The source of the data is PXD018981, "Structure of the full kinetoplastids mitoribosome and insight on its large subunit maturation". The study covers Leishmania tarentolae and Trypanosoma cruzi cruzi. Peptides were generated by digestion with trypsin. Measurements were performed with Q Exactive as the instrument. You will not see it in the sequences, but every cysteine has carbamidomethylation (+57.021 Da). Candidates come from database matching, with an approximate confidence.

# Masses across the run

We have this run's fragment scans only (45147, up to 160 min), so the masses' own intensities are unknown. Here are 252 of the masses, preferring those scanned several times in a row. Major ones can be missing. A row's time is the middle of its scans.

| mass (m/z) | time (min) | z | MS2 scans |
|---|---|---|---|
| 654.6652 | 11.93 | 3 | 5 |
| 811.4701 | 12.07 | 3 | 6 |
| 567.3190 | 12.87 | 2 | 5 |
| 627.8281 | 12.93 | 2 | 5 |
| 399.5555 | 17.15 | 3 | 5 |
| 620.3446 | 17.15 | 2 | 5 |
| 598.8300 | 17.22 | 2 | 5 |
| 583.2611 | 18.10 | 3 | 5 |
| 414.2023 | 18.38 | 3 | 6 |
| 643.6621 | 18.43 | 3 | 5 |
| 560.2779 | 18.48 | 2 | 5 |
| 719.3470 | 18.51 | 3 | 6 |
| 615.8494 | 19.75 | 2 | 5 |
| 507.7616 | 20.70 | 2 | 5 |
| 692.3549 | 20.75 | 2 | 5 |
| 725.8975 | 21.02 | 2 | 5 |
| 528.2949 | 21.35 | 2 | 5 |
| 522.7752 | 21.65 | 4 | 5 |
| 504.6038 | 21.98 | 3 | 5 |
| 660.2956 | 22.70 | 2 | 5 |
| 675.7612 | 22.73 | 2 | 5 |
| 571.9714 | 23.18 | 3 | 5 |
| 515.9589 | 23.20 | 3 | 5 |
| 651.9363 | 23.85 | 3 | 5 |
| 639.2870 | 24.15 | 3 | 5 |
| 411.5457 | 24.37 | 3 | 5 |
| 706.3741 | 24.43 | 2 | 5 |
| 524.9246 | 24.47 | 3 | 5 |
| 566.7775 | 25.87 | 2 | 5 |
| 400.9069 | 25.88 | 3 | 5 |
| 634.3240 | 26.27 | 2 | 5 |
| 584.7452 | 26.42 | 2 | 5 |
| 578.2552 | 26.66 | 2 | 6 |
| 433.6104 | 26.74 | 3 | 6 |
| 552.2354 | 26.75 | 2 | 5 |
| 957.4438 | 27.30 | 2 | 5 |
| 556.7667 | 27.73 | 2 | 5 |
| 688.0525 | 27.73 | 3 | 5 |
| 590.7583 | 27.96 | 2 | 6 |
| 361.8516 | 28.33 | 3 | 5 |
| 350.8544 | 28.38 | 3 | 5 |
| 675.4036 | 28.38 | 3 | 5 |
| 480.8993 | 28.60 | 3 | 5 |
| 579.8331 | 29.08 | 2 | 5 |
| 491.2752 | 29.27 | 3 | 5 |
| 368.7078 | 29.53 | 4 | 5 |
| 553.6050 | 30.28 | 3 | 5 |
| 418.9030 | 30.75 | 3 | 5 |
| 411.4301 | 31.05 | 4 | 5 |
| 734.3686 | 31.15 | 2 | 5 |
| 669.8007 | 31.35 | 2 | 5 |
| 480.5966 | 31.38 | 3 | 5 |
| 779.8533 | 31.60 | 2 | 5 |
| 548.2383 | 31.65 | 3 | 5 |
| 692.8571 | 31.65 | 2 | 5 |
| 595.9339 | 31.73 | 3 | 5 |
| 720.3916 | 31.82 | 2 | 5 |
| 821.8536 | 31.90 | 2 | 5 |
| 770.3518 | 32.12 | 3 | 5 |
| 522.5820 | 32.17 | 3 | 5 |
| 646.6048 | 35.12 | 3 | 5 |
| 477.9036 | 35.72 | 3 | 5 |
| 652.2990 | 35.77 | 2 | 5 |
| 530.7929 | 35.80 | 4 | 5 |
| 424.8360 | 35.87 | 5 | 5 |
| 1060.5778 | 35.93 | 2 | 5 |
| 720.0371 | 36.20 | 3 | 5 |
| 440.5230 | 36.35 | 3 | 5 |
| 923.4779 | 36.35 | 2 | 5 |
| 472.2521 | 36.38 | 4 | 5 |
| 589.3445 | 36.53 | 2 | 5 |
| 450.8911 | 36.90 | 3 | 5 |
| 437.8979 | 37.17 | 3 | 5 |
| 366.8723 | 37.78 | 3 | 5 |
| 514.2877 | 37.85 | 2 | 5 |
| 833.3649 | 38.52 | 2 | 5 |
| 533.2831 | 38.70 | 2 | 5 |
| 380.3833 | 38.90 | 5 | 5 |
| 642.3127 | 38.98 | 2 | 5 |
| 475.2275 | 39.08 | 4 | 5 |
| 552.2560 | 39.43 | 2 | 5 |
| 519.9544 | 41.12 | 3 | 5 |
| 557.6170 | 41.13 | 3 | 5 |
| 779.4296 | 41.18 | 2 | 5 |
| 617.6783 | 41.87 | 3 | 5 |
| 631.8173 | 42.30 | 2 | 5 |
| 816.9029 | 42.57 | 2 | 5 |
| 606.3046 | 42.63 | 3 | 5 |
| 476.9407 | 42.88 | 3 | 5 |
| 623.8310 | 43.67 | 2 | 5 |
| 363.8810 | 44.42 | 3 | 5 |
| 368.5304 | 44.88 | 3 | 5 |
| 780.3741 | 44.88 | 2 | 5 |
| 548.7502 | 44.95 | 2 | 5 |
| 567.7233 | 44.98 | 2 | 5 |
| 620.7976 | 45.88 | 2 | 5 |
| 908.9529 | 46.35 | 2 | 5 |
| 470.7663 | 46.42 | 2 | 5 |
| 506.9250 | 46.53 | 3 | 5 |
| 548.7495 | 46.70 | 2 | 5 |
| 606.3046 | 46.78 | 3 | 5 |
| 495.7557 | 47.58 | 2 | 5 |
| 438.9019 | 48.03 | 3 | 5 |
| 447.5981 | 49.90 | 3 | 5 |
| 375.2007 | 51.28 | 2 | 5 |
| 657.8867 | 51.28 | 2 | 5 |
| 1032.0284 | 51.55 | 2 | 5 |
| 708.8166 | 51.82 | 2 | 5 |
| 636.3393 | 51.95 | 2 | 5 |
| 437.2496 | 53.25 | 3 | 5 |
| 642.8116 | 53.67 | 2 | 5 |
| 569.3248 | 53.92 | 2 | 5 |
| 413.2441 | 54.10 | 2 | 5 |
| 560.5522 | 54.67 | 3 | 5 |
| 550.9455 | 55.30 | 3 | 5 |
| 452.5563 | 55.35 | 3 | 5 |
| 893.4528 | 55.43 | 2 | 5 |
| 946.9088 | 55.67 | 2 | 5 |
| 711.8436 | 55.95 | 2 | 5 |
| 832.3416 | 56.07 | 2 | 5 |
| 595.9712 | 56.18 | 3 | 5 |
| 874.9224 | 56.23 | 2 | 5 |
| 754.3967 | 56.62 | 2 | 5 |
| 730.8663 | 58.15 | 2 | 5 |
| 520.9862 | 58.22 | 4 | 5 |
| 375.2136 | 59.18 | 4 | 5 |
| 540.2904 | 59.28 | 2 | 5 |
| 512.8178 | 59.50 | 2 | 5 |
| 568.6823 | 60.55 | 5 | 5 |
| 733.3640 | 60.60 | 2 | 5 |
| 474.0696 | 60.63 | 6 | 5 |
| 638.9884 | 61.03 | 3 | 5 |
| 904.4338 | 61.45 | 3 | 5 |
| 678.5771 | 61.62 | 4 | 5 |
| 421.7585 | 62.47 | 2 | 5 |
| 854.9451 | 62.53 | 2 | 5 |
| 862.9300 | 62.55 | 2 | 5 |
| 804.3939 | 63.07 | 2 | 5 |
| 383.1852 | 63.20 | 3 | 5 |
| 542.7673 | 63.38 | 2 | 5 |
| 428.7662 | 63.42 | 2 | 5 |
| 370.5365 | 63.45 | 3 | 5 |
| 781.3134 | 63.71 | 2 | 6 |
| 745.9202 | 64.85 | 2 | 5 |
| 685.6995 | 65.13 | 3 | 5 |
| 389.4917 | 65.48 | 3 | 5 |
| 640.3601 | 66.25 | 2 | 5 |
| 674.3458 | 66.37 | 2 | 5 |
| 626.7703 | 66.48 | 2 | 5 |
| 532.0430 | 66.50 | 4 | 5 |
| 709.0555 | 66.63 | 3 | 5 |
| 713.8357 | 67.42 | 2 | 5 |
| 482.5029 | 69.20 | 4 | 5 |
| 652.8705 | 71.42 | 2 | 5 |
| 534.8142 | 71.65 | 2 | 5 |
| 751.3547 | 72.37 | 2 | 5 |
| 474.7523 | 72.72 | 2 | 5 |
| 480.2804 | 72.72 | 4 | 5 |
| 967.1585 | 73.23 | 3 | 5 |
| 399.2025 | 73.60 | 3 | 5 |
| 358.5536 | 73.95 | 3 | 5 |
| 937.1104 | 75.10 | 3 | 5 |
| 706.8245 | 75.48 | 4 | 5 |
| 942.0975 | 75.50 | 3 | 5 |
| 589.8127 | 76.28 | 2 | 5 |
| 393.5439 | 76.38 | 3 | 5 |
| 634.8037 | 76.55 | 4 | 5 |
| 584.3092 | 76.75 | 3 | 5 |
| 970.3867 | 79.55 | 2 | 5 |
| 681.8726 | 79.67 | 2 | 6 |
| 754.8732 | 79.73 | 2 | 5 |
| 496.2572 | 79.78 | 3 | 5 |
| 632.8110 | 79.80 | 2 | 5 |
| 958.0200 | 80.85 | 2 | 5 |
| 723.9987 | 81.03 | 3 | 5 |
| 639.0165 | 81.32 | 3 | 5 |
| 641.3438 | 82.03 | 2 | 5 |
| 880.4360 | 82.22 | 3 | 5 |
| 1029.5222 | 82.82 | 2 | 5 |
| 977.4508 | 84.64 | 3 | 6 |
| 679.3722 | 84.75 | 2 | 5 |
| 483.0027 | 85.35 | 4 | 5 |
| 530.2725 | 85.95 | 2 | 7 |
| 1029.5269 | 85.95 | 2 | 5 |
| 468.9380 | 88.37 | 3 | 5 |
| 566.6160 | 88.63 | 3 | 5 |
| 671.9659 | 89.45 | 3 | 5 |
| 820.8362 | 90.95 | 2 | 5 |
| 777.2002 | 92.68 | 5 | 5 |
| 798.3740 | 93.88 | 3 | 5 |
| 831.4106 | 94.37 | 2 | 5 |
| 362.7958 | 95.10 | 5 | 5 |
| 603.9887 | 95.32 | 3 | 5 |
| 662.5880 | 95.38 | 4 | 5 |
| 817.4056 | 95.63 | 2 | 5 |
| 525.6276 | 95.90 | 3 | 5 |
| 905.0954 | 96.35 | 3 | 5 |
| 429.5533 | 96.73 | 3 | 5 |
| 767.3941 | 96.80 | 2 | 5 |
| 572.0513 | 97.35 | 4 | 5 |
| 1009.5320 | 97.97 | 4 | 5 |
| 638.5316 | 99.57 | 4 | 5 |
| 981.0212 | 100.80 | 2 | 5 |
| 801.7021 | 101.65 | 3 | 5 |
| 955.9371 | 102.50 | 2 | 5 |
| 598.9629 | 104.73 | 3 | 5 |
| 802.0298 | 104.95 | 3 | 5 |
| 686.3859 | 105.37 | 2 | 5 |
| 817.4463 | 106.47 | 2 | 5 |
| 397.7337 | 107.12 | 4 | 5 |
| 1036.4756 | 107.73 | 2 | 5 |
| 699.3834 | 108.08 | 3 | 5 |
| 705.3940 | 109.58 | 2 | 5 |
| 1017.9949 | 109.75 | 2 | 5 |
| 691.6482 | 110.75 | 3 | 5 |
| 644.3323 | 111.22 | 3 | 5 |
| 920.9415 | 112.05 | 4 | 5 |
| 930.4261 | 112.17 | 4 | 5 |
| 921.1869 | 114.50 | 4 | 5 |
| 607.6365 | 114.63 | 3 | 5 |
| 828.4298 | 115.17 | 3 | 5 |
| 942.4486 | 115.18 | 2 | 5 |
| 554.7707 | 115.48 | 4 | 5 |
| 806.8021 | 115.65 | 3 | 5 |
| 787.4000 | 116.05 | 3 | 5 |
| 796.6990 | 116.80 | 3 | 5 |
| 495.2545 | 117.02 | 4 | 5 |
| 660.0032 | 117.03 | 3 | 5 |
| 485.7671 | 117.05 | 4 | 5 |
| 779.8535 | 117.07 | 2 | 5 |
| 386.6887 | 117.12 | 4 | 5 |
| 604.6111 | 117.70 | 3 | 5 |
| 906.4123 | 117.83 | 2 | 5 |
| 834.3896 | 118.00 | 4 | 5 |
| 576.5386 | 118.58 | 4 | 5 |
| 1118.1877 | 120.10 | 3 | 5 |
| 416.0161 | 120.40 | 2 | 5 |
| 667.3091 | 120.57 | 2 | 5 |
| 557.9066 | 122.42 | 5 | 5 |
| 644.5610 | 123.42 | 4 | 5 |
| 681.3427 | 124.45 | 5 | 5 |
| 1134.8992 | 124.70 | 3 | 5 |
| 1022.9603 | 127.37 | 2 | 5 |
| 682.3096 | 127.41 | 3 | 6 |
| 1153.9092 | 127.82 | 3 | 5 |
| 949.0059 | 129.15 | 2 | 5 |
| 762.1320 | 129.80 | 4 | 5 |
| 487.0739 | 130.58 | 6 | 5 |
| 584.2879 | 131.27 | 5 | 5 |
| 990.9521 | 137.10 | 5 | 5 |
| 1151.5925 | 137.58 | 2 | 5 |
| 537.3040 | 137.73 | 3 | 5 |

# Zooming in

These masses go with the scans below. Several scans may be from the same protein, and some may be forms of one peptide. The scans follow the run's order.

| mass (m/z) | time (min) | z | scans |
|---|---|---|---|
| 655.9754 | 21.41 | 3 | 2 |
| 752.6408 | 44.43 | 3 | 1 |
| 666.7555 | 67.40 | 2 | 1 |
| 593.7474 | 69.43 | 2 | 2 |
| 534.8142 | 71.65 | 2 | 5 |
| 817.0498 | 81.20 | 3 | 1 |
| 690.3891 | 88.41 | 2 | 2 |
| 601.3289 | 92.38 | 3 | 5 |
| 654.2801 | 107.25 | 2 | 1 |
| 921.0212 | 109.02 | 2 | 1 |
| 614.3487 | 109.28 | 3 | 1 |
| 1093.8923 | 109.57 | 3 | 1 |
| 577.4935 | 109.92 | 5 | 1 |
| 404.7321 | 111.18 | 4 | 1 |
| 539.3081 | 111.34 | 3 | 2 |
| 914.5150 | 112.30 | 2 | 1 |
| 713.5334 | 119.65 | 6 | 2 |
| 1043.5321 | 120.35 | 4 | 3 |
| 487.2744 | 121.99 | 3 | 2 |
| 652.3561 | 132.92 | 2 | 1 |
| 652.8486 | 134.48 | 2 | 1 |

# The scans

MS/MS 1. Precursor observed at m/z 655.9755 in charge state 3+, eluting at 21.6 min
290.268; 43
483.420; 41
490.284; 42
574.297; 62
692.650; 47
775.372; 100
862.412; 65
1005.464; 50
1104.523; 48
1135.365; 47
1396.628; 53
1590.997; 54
Peptide call: AEEM[Oxidation]MRQLVSEEDARR
Confidence: very low
Next best: AEEMM[Oxidation]RQLVSEEDARR (very low)
Peak assignments (best match): 775.372 -> y6, 862.412 -> y7, 1005.464 -> b8, 1104.523 -> b9

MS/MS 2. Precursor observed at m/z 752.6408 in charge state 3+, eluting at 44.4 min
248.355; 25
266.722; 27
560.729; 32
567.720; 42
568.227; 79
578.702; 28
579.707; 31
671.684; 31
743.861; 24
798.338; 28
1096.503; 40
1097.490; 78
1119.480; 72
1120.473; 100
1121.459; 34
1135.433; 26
Peptide call: unassigned

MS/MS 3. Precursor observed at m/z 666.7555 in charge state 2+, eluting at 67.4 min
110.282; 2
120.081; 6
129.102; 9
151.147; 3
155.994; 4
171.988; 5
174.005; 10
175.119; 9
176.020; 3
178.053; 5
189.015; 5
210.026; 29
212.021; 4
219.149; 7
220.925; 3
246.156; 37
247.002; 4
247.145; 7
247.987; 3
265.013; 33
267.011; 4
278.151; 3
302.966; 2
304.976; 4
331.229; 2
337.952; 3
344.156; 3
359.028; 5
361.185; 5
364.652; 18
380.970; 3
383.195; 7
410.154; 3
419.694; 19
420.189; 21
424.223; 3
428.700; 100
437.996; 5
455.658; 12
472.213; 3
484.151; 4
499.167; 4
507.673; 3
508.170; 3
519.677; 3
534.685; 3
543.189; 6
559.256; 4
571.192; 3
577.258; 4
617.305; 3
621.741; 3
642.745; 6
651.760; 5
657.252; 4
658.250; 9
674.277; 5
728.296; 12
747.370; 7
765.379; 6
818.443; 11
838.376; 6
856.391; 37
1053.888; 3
Peptide call: none found

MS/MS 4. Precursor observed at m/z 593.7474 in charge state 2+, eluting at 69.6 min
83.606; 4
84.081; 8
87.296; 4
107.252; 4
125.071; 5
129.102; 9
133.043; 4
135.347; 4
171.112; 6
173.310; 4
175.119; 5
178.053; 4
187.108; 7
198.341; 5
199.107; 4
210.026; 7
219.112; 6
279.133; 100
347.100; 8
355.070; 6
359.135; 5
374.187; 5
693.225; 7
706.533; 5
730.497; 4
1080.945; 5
Peptide call: unidentified

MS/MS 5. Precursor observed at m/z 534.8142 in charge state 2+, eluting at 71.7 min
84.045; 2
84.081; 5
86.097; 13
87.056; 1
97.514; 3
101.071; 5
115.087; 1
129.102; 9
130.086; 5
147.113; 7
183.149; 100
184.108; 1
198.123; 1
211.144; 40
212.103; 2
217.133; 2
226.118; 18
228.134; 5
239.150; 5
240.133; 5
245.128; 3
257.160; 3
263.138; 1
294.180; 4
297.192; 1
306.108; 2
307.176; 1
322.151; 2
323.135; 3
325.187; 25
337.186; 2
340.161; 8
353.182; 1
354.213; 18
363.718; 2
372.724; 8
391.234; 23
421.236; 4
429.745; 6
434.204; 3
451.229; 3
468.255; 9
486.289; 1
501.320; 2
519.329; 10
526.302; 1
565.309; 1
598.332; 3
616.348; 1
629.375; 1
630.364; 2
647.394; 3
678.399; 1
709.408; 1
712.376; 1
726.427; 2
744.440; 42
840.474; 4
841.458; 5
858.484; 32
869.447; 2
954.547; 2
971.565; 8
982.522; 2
Peptide call: no confident match

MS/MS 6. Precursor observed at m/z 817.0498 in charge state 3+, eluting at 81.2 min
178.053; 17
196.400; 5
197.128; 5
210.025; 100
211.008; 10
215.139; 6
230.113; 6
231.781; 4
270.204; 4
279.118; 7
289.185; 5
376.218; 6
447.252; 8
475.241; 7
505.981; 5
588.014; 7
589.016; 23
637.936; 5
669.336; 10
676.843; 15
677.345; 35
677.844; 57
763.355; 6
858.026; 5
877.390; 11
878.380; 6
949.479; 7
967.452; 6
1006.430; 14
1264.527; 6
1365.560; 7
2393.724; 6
Peptide call: LTAGGPGTQTTVTGAEEDGEEASAAK isolated at M+1
Confidence: low
Peak assignments: 289.185 -> y3, 376.218 -> y4, 447.252 -> y5, 877.390 -> y9, 1006.430 -> y10, 215.139 -> b2, 197.128 -> b2-H2O

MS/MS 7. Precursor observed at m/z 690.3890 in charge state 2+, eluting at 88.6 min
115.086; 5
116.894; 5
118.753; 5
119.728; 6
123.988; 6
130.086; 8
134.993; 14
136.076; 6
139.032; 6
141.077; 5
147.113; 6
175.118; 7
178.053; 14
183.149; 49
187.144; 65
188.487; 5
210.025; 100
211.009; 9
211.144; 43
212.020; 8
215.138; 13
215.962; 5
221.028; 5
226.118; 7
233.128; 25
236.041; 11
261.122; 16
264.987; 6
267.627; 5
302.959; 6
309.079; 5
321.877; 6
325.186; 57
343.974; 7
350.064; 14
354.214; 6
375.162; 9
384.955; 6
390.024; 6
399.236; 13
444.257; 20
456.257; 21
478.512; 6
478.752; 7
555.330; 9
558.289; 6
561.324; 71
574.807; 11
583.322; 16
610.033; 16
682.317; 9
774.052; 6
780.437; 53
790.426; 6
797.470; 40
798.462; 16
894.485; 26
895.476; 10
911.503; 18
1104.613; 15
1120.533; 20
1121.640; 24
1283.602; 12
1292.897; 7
Peptide call: not identified

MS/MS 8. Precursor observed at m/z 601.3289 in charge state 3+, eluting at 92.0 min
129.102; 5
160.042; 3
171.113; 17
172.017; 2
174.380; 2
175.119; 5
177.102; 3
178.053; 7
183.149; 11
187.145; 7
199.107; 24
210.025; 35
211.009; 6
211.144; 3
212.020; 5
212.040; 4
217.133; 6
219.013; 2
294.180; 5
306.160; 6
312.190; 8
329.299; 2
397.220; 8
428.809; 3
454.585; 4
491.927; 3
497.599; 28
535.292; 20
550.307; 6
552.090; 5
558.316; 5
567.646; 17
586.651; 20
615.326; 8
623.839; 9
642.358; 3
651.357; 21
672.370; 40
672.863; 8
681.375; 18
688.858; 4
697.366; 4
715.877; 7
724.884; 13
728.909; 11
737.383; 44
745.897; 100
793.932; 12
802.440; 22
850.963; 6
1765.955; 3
Peptide call: TPLMQ[Deamidated]HYLCLLKKR
Confidence: low
Peak assignments: 175.119 -> y1, 745.897 -> y11++, 497.599 -> y11+++, 802.440 -> y12++, 535.292 -> y12+++, 850.963 -> y13++, 567.646 -> y13+++, 199.107 -> b2, 312.190 -> b3, 737.383 -> y11-NH3++, 793.932 -> y12-NH3++, 294.180 -> b3-H2O, 171.113 -> a2

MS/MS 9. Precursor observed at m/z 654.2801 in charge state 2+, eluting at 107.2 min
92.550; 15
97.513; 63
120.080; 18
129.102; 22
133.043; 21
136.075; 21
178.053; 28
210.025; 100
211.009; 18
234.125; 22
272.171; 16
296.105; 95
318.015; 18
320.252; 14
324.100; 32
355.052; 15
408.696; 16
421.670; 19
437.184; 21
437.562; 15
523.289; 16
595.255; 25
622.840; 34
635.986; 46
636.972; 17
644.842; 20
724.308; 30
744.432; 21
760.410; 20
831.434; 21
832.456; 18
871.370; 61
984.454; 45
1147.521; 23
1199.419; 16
Peptide call: CYLFECYPR
Confidence: high
Peak assignments: 272.171 -> y2, 595.255 -> y4, 724.308 -> y5, 871.370 -> y6, 984.454 -> y7, 1147.521 -> y8, 324.100 -> b2, 437.184 -> b3, 133.043 -> a1, 296.105 -> a2, 120.080 -> imm. F, 136.075 -> imm. Y

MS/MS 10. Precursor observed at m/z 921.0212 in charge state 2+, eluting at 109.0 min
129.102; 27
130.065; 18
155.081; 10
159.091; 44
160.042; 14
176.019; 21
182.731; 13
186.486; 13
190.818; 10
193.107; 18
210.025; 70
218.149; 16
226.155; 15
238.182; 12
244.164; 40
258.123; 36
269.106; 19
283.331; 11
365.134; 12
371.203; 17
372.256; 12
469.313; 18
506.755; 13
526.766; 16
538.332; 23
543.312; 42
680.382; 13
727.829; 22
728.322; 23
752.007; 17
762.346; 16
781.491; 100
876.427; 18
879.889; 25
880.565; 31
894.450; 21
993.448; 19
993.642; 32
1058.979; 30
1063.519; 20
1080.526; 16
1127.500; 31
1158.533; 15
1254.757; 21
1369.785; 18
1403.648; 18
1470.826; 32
Peptide call: WALTDNFLVPKSPKPK
Confidence: high
Peak assignments: 244.164 -> y2, 372.256 -> y3, 469.313 -> y4, 781.491 -> y7, 880.565 -> y8, 993.642 -> y9, 1254.757 -> y11, 1369.785 -> y12, 1470.826 -> y13, 258.123 -> b2, 371.203 -> b3, 129.102 -> y1-H2O, 226.155 -> y2-H2O, 538.332 -> y5-H2O, 159.091 -> imm. W

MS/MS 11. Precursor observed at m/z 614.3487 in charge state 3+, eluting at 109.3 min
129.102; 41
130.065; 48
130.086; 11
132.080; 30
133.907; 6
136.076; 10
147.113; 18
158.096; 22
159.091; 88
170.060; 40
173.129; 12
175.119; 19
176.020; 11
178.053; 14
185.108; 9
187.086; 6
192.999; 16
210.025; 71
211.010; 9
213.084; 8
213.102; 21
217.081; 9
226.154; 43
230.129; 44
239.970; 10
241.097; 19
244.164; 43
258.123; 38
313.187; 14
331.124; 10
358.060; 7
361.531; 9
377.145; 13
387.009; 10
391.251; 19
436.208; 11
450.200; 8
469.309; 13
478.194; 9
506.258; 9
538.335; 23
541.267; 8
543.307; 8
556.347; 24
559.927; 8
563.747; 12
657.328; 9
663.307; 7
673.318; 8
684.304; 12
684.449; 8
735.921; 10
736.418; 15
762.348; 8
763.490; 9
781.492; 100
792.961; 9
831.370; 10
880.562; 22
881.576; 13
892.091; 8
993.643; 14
Same neutral mass as scan 10, in a different charge state and at about the same time. The peaks in common include that scan's b2, y2, y4, y7, y8 and y9.
Peptide call: WALTDNFLVPKSPKPK
Confidence: high
Peak assignments: 147.113 -> y1, 244.164 -> y2, 469.309 -> y4, 556.347 -> y5, 684.449 -> y6, 781.492 -> y7, 391.251 -> y7++, 880.562 -> y8, 993.643 -> y9, 735.921 -> y13++, 258.123 -> b2, 129.102 -> y1-H2O, 130.086 -> y1-NH3, 226.154 -> y2-H2O, 538.335 -> y5-H2O, 763.490 -> y7-H2O, 684.304 -> b6-NH3, 831.370 -> b7-NH3, 230.129 -> a2, 217.081 -> internal TD, 313.187 -> internal PKS, 331.124 -> internal TDN, 377.145 -> internal DNF, 478.194 -> internal TDNF, 159.091 -> imm. W, 736.418 -> y13++ isotope

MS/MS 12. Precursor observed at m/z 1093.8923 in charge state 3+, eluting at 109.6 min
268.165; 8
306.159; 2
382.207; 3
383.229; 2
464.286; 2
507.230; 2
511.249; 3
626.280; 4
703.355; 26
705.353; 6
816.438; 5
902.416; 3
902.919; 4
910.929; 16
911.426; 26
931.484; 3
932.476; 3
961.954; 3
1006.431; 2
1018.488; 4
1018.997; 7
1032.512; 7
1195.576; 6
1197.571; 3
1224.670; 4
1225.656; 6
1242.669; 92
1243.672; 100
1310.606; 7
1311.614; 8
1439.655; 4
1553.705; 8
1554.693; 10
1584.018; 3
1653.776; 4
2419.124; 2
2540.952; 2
Peptide call: no peptide assigned

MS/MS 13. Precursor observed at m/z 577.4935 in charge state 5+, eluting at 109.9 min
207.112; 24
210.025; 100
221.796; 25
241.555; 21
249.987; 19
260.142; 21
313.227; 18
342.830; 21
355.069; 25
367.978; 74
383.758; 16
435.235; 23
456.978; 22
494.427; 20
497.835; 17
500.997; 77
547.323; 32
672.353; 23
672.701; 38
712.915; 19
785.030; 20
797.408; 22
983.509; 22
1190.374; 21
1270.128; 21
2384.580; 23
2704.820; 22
Peptide call: no peptide assigned

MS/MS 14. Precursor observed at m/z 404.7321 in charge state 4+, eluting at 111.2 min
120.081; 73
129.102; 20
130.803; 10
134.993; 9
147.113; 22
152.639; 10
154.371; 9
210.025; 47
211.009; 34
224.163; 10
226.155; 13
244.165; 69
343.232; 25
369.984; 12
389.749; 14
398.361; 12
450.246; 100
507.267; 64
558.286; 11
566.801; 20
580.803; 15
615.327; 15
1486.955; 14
Peptide call: RRWALTDNFLVPK
Confidence: high
Peak assignments: 147.113 -> y1, 244.165 -> y2, 343.232 -> y3, 450.246 -> b7++, 507.267 -> b8++, 580.803 -> b9++, 129.102 -> y1-H2O, 226.155 -> y2-H2O, 120.081 -> imm. F

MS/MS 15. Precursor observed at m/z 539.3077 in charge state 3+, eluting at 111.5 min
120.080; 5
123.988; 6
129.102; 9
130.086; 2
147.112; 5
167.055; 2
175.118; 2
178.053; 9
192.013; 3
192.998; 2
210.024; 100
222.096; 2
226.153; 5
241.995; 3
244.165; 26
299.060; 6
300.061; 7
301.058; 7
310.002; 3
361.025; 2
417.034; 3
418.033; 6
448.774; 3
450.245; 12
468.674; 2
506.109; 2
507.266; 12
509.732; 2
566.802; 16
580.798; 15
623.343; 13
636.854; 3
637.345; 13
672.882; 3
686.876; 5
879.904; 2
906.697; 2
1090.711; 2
The same neutral mass as scan 14, in a different charge state and at about the same time. Recurring here: scan 14's b7++, b8++, b9++, y1 and y2.
Peptide call: RRWALTDNFLVPK
Confidence: high
Peak assignments: 147.112 -> y1, 244.165 -> y2, 450.245 -> b7++, 507.266 -> b8++, 580.798 -> b9++, 637.345 -> b10++, 686.876 -> b11++, 129.102 -> y1-H2O, 130.086 -> y1-NH3, 226.153 -> y2-H2O, 120.080 -> imm. F

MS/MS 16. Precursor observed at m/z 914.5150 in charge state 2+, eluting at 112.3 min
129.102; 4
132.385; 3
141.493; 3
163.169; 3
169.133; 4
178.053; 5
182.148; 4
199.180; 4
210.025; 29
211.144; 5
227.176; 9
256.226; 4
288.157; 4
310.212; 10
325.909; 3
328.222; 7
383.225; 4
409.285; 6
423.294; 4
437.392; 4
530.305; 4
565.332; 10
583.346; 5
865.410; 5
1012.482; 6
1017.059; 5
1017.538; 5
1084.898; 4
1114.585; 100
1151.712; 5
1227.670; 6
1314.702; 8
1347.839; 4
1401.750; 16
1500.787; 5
Peptide call: LLTVSSLPGTTVEANAVR
Confidence: fairly high
Peak assignments: 530.305 -> y5, 1017.538 -> y10, 1114.585 -> y11, 1227.670 -> y12, 1314.702 -> y13, 227.176 -> b2, 328.222 -> b3, 310.212 -> b3-H2O, 409.285 -> b4-H2O, 583.346 -> b6-H2O, 199.180 -> a2, 211.144 -> internal LP, 288.157 -> internal TVS

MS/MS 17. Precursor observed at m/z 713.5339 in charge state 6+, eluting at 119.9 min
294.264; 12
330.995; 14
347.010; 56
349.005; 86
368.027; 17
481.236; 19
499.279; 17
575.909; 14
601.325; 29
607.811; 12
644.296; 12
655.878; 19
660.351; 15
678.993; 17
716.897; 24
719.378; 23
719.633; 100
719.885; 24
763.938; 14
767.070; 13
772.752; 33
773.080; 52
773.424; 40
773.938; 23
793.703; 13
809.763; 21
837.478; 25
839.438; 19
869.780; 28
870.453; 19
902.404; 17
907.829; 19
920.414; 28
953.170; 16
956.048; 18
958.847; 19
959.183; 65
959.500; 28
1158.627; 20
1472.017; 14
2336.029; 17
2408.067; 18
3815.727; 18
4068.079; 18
Peptide call: no reliable match

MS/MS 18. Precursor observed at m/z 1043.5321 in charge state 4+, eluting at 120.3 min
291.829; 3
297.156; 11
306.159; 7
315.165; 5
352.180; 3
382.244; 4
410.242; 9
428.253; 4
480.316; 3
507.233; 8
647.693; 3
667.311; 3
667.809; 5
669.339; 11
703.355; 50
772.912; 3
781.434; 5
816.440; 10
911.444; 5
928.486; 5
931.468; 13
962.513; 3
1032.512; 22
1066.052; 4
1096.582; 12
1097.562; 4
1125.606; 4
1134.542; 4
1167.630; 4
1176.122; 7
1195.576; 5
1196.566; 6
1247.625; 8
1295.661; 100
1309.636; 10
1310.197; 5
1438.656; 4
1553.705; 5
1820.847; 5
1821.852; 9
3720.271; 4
Peptide call: no confident match

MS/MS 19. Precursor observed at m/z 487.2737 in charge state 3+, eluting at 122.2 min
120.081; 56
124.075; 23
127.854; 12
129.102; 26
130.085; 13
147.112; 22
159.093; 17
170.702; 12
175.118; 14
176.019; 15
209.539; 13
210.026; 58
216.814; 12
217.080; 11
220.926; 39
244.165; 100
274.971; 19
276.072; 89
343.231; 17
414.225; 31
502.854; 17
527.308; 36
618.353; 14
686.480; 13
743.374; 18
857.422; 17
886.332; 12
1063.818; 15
Relative to scan 14, the neutral mass is about 156.10 Da lighter. Recurring here: that scan's y1, y2 and y3.
Peptide call: RWALTDNFLVPK
Confidence: high
Peak assignments: 147.112 -> y1, 244.165 -> y2, 343.231 -> y3, 414.225 -> b3, 527.308 -> b4, 743.374 -> b6, 857.422 -> b7, 129.102 -> y1-H2O, 130.085 -> y1-NH3, 217.080 -> internal TD, 120.081 -> imm. F, 159.093 -> imm. W

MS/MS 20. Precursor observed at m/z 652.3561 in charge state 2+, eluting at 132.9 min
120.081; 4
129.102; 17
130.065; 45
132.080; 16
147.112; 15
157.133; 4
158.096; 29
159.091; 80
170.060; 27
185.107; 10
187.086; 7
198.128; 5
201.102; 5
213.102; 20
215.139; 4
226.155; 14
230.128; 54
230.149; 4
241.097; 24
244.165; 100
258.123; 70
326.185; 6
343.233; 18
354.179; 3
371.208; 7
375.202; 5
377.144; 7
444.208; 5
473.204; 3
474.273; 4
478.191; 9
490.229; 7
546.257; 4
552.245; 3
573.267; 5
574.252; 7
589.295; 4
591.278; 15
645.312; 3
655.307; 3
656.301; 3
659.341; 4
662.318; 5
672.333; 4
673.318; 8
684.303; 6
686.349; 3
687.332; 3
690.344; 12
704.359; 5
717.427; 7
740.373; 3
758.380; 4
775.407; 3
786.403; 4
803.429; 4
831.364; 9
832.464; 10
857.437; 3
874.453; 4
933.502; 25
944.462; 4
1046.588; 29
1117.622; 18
Compared with scan 19, the neutral mass is about 156.10 Da lighter. The peaks in common include that scan's y1, y2 and y3. Moved by the same mass: that scan's b3 to 258.123 (b2 here), b4 to 371.208 (b3 here).
Peptide call: WALTDNFLVPK
Confidence: high
Peak assignments: 147.112 -> y1, 244.165 -> y2, 343.233 -> y3, 717.427 -> y6, 933.502 -> y8, 1046.588 -> y9, 1117.622 -> y10, 258.123 -> b2, 371.208 -> b3, 129.102 -> y1-H2O, 226.155 -> y2-H2O, 684.303 -> b6-NH3, 831.364 -> b7-NH3, 230.128 -> a2, 215.139 -> internal LT, 375.202 -> internal NFL, 377.144 -> internal DNF, 444.208 -> internal LTDN, 474.273 -> internal NFLV, 478.191 -> internal TDNF, 490.229 -> internal DNFL, 120.081 -> imm. F, 159.091 -> imm. W

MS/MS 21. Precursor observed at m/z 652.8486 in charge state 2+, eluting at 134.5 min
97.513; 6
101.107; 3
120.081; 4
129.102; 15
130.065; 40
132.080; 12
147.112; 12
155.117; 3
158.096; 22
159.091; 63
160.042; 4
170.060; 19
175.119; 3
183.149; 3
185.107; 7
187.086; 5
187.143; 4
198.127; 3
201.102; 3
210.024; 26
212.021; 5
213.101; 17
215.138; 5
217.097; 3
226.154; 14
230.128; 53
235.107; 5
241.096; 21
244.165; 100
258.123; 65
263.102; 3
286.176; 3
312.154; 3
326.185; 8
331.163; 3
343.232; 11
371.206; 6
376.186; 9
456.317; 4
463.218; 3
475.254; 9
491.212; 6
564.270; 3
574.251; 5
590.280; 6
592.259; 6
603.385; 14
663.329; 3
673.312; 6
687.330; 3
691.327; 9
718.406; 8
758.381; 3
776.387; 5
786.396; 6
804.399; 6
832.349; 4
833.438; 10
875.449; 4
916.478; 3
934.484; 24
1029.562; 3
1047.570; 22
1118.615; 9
Compared with scan 20, the neutral mass is about 0.99 Da heavier. The peaks in common include that scan's b2, b3, y1, y2 and y3. Moved by the same mass: that scan's y6 to 718.406, y8 to 934.484, y9 to 1047.570, y10 to 1118.615.
Peptide call: WALTDN[Deamidated]FLVPK
Confidence: high
Peak assignments: 147.112 -> y1, 244.165 -> y2, 343.232 -> y3, 456.317 -> y4, 603.385 -> y5, 718.406 -> y6, 833.438 -> y7, 934.484 -> y8, 1047.570 -> y9, 1118.615 -> y10, 258.123 -> b2, 371.206 -> b3, 129.102 -> y1-H2O, 226.154 -> y2-H2O, 916.478 -> y8-H2O, 1029.562 -> y9-H2O, 832.349 -> b7-NH3, 230.128 -> a2, 187.143 -> internal LT-CO, 215.138 -> internal LT, 235.107 -> internal N[Deamidated]F-CO, 263.102 -> internal N[Deamidated]F, 286.176 -> internal ALT, 376.186 -> internal N[Deamidated]FL, 475.254 -> internal N[Deamidated]FLV, 491.212 -> internal DN[Deamidated]FL, 101.107 -> imm. K, 120.081 -> imm. F, 159.091 -> imm. W

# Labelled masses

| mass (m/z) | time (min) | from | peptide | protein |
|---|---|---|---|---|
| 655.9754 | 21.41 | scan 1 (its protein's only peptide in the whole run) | AEEM[Oxidation]MRQLVSEEDARR (only a guess) | Flagellar attachment zone protein 1 conserved domain-containing protein (A0A2V2UM94), if the peptide is right (rests on one peptide) |
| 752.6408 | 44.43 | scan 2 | not assigned | - |
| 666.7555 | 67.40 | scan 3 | not assigned | - |
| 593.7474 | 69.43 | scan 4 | not assigned | - |
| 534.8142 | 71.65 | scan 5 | not assigned | - |
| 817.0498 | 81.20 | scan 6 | LTAGGPGTQTTVTGAEEDGEEASAAK isolated at M+1 (uncertain) | Uncharacterized protein (A0A2V2WPV3), if the peptide is right |
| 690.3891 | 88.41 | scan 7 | not assigned | - |
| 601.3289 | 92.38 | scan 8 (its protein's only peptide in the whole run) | TPLMQ[Deamidated]HYLCLLKKR (only a guess) | non-specific serine/threonine protein kinase (A0A2V2XD50), if the peptide is right (rests on one peptide) |
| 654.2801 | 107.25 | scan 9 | CYLFECYPR | Uncharacterized protein (A0A2V2WPV3) |
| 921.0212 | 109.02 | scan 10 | WALTDNFLVPKSPKPK | Uncharacterized protein (A0A2V2X6K5) |
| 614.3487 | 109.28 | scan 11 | WALTDNFLVPKSPKPK | Uncharacterized protein (A0A2V2X6K5) |
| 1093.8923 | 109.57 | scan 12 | not assigned | - |
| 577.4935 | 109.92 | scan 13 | not assigned | - |
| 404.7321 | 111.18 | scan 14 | RRWALTDNFLVPK | Uncharacterized protein (A0A2V2X6K5) |
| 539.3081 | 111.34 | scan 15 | RRWALTDNFLVPK | Uncharacterized protein (A0A2V2X6K5) |
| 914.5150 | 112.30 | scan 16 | LLTVSSLPGTTVEANAVR | Uncharacterized protein (A0A2V2WPV3) |
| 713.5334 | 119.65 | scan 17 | not assigned | - |
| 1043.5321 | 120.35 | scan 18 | not assigned | - |
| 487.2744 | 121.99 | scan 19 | RWALTDNFLVPK | Uncharacterized protein (A0A2V2X6K5) |
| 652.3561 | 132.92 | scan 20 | WALTDNFLVPK | Uncharacterized protein (A0A2V2X6K5) |
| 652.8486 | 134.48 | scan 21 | WALTDN[Deamidated]FLVPK | Uncharacterized protein (A0A2V2X6K5) |

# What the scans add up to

- Scans 9 and 16: 2 peptides of Uncharacterized protein (C3747_89g141, A0A2V2WPV3, Trypanosoma cruzi). These scans cover residues 615-632 and 758-766 of its 917 residues. Scan 6 may belong here too.
- Scans 10, 11, 14, 15, 19, 20 and 21: 4 peptides of Uncharacterized protein (C3747_37g241, A0A2V2X6K5, Trypanosoma cruzi). These scans cover residues 232-249 of its 255 residues.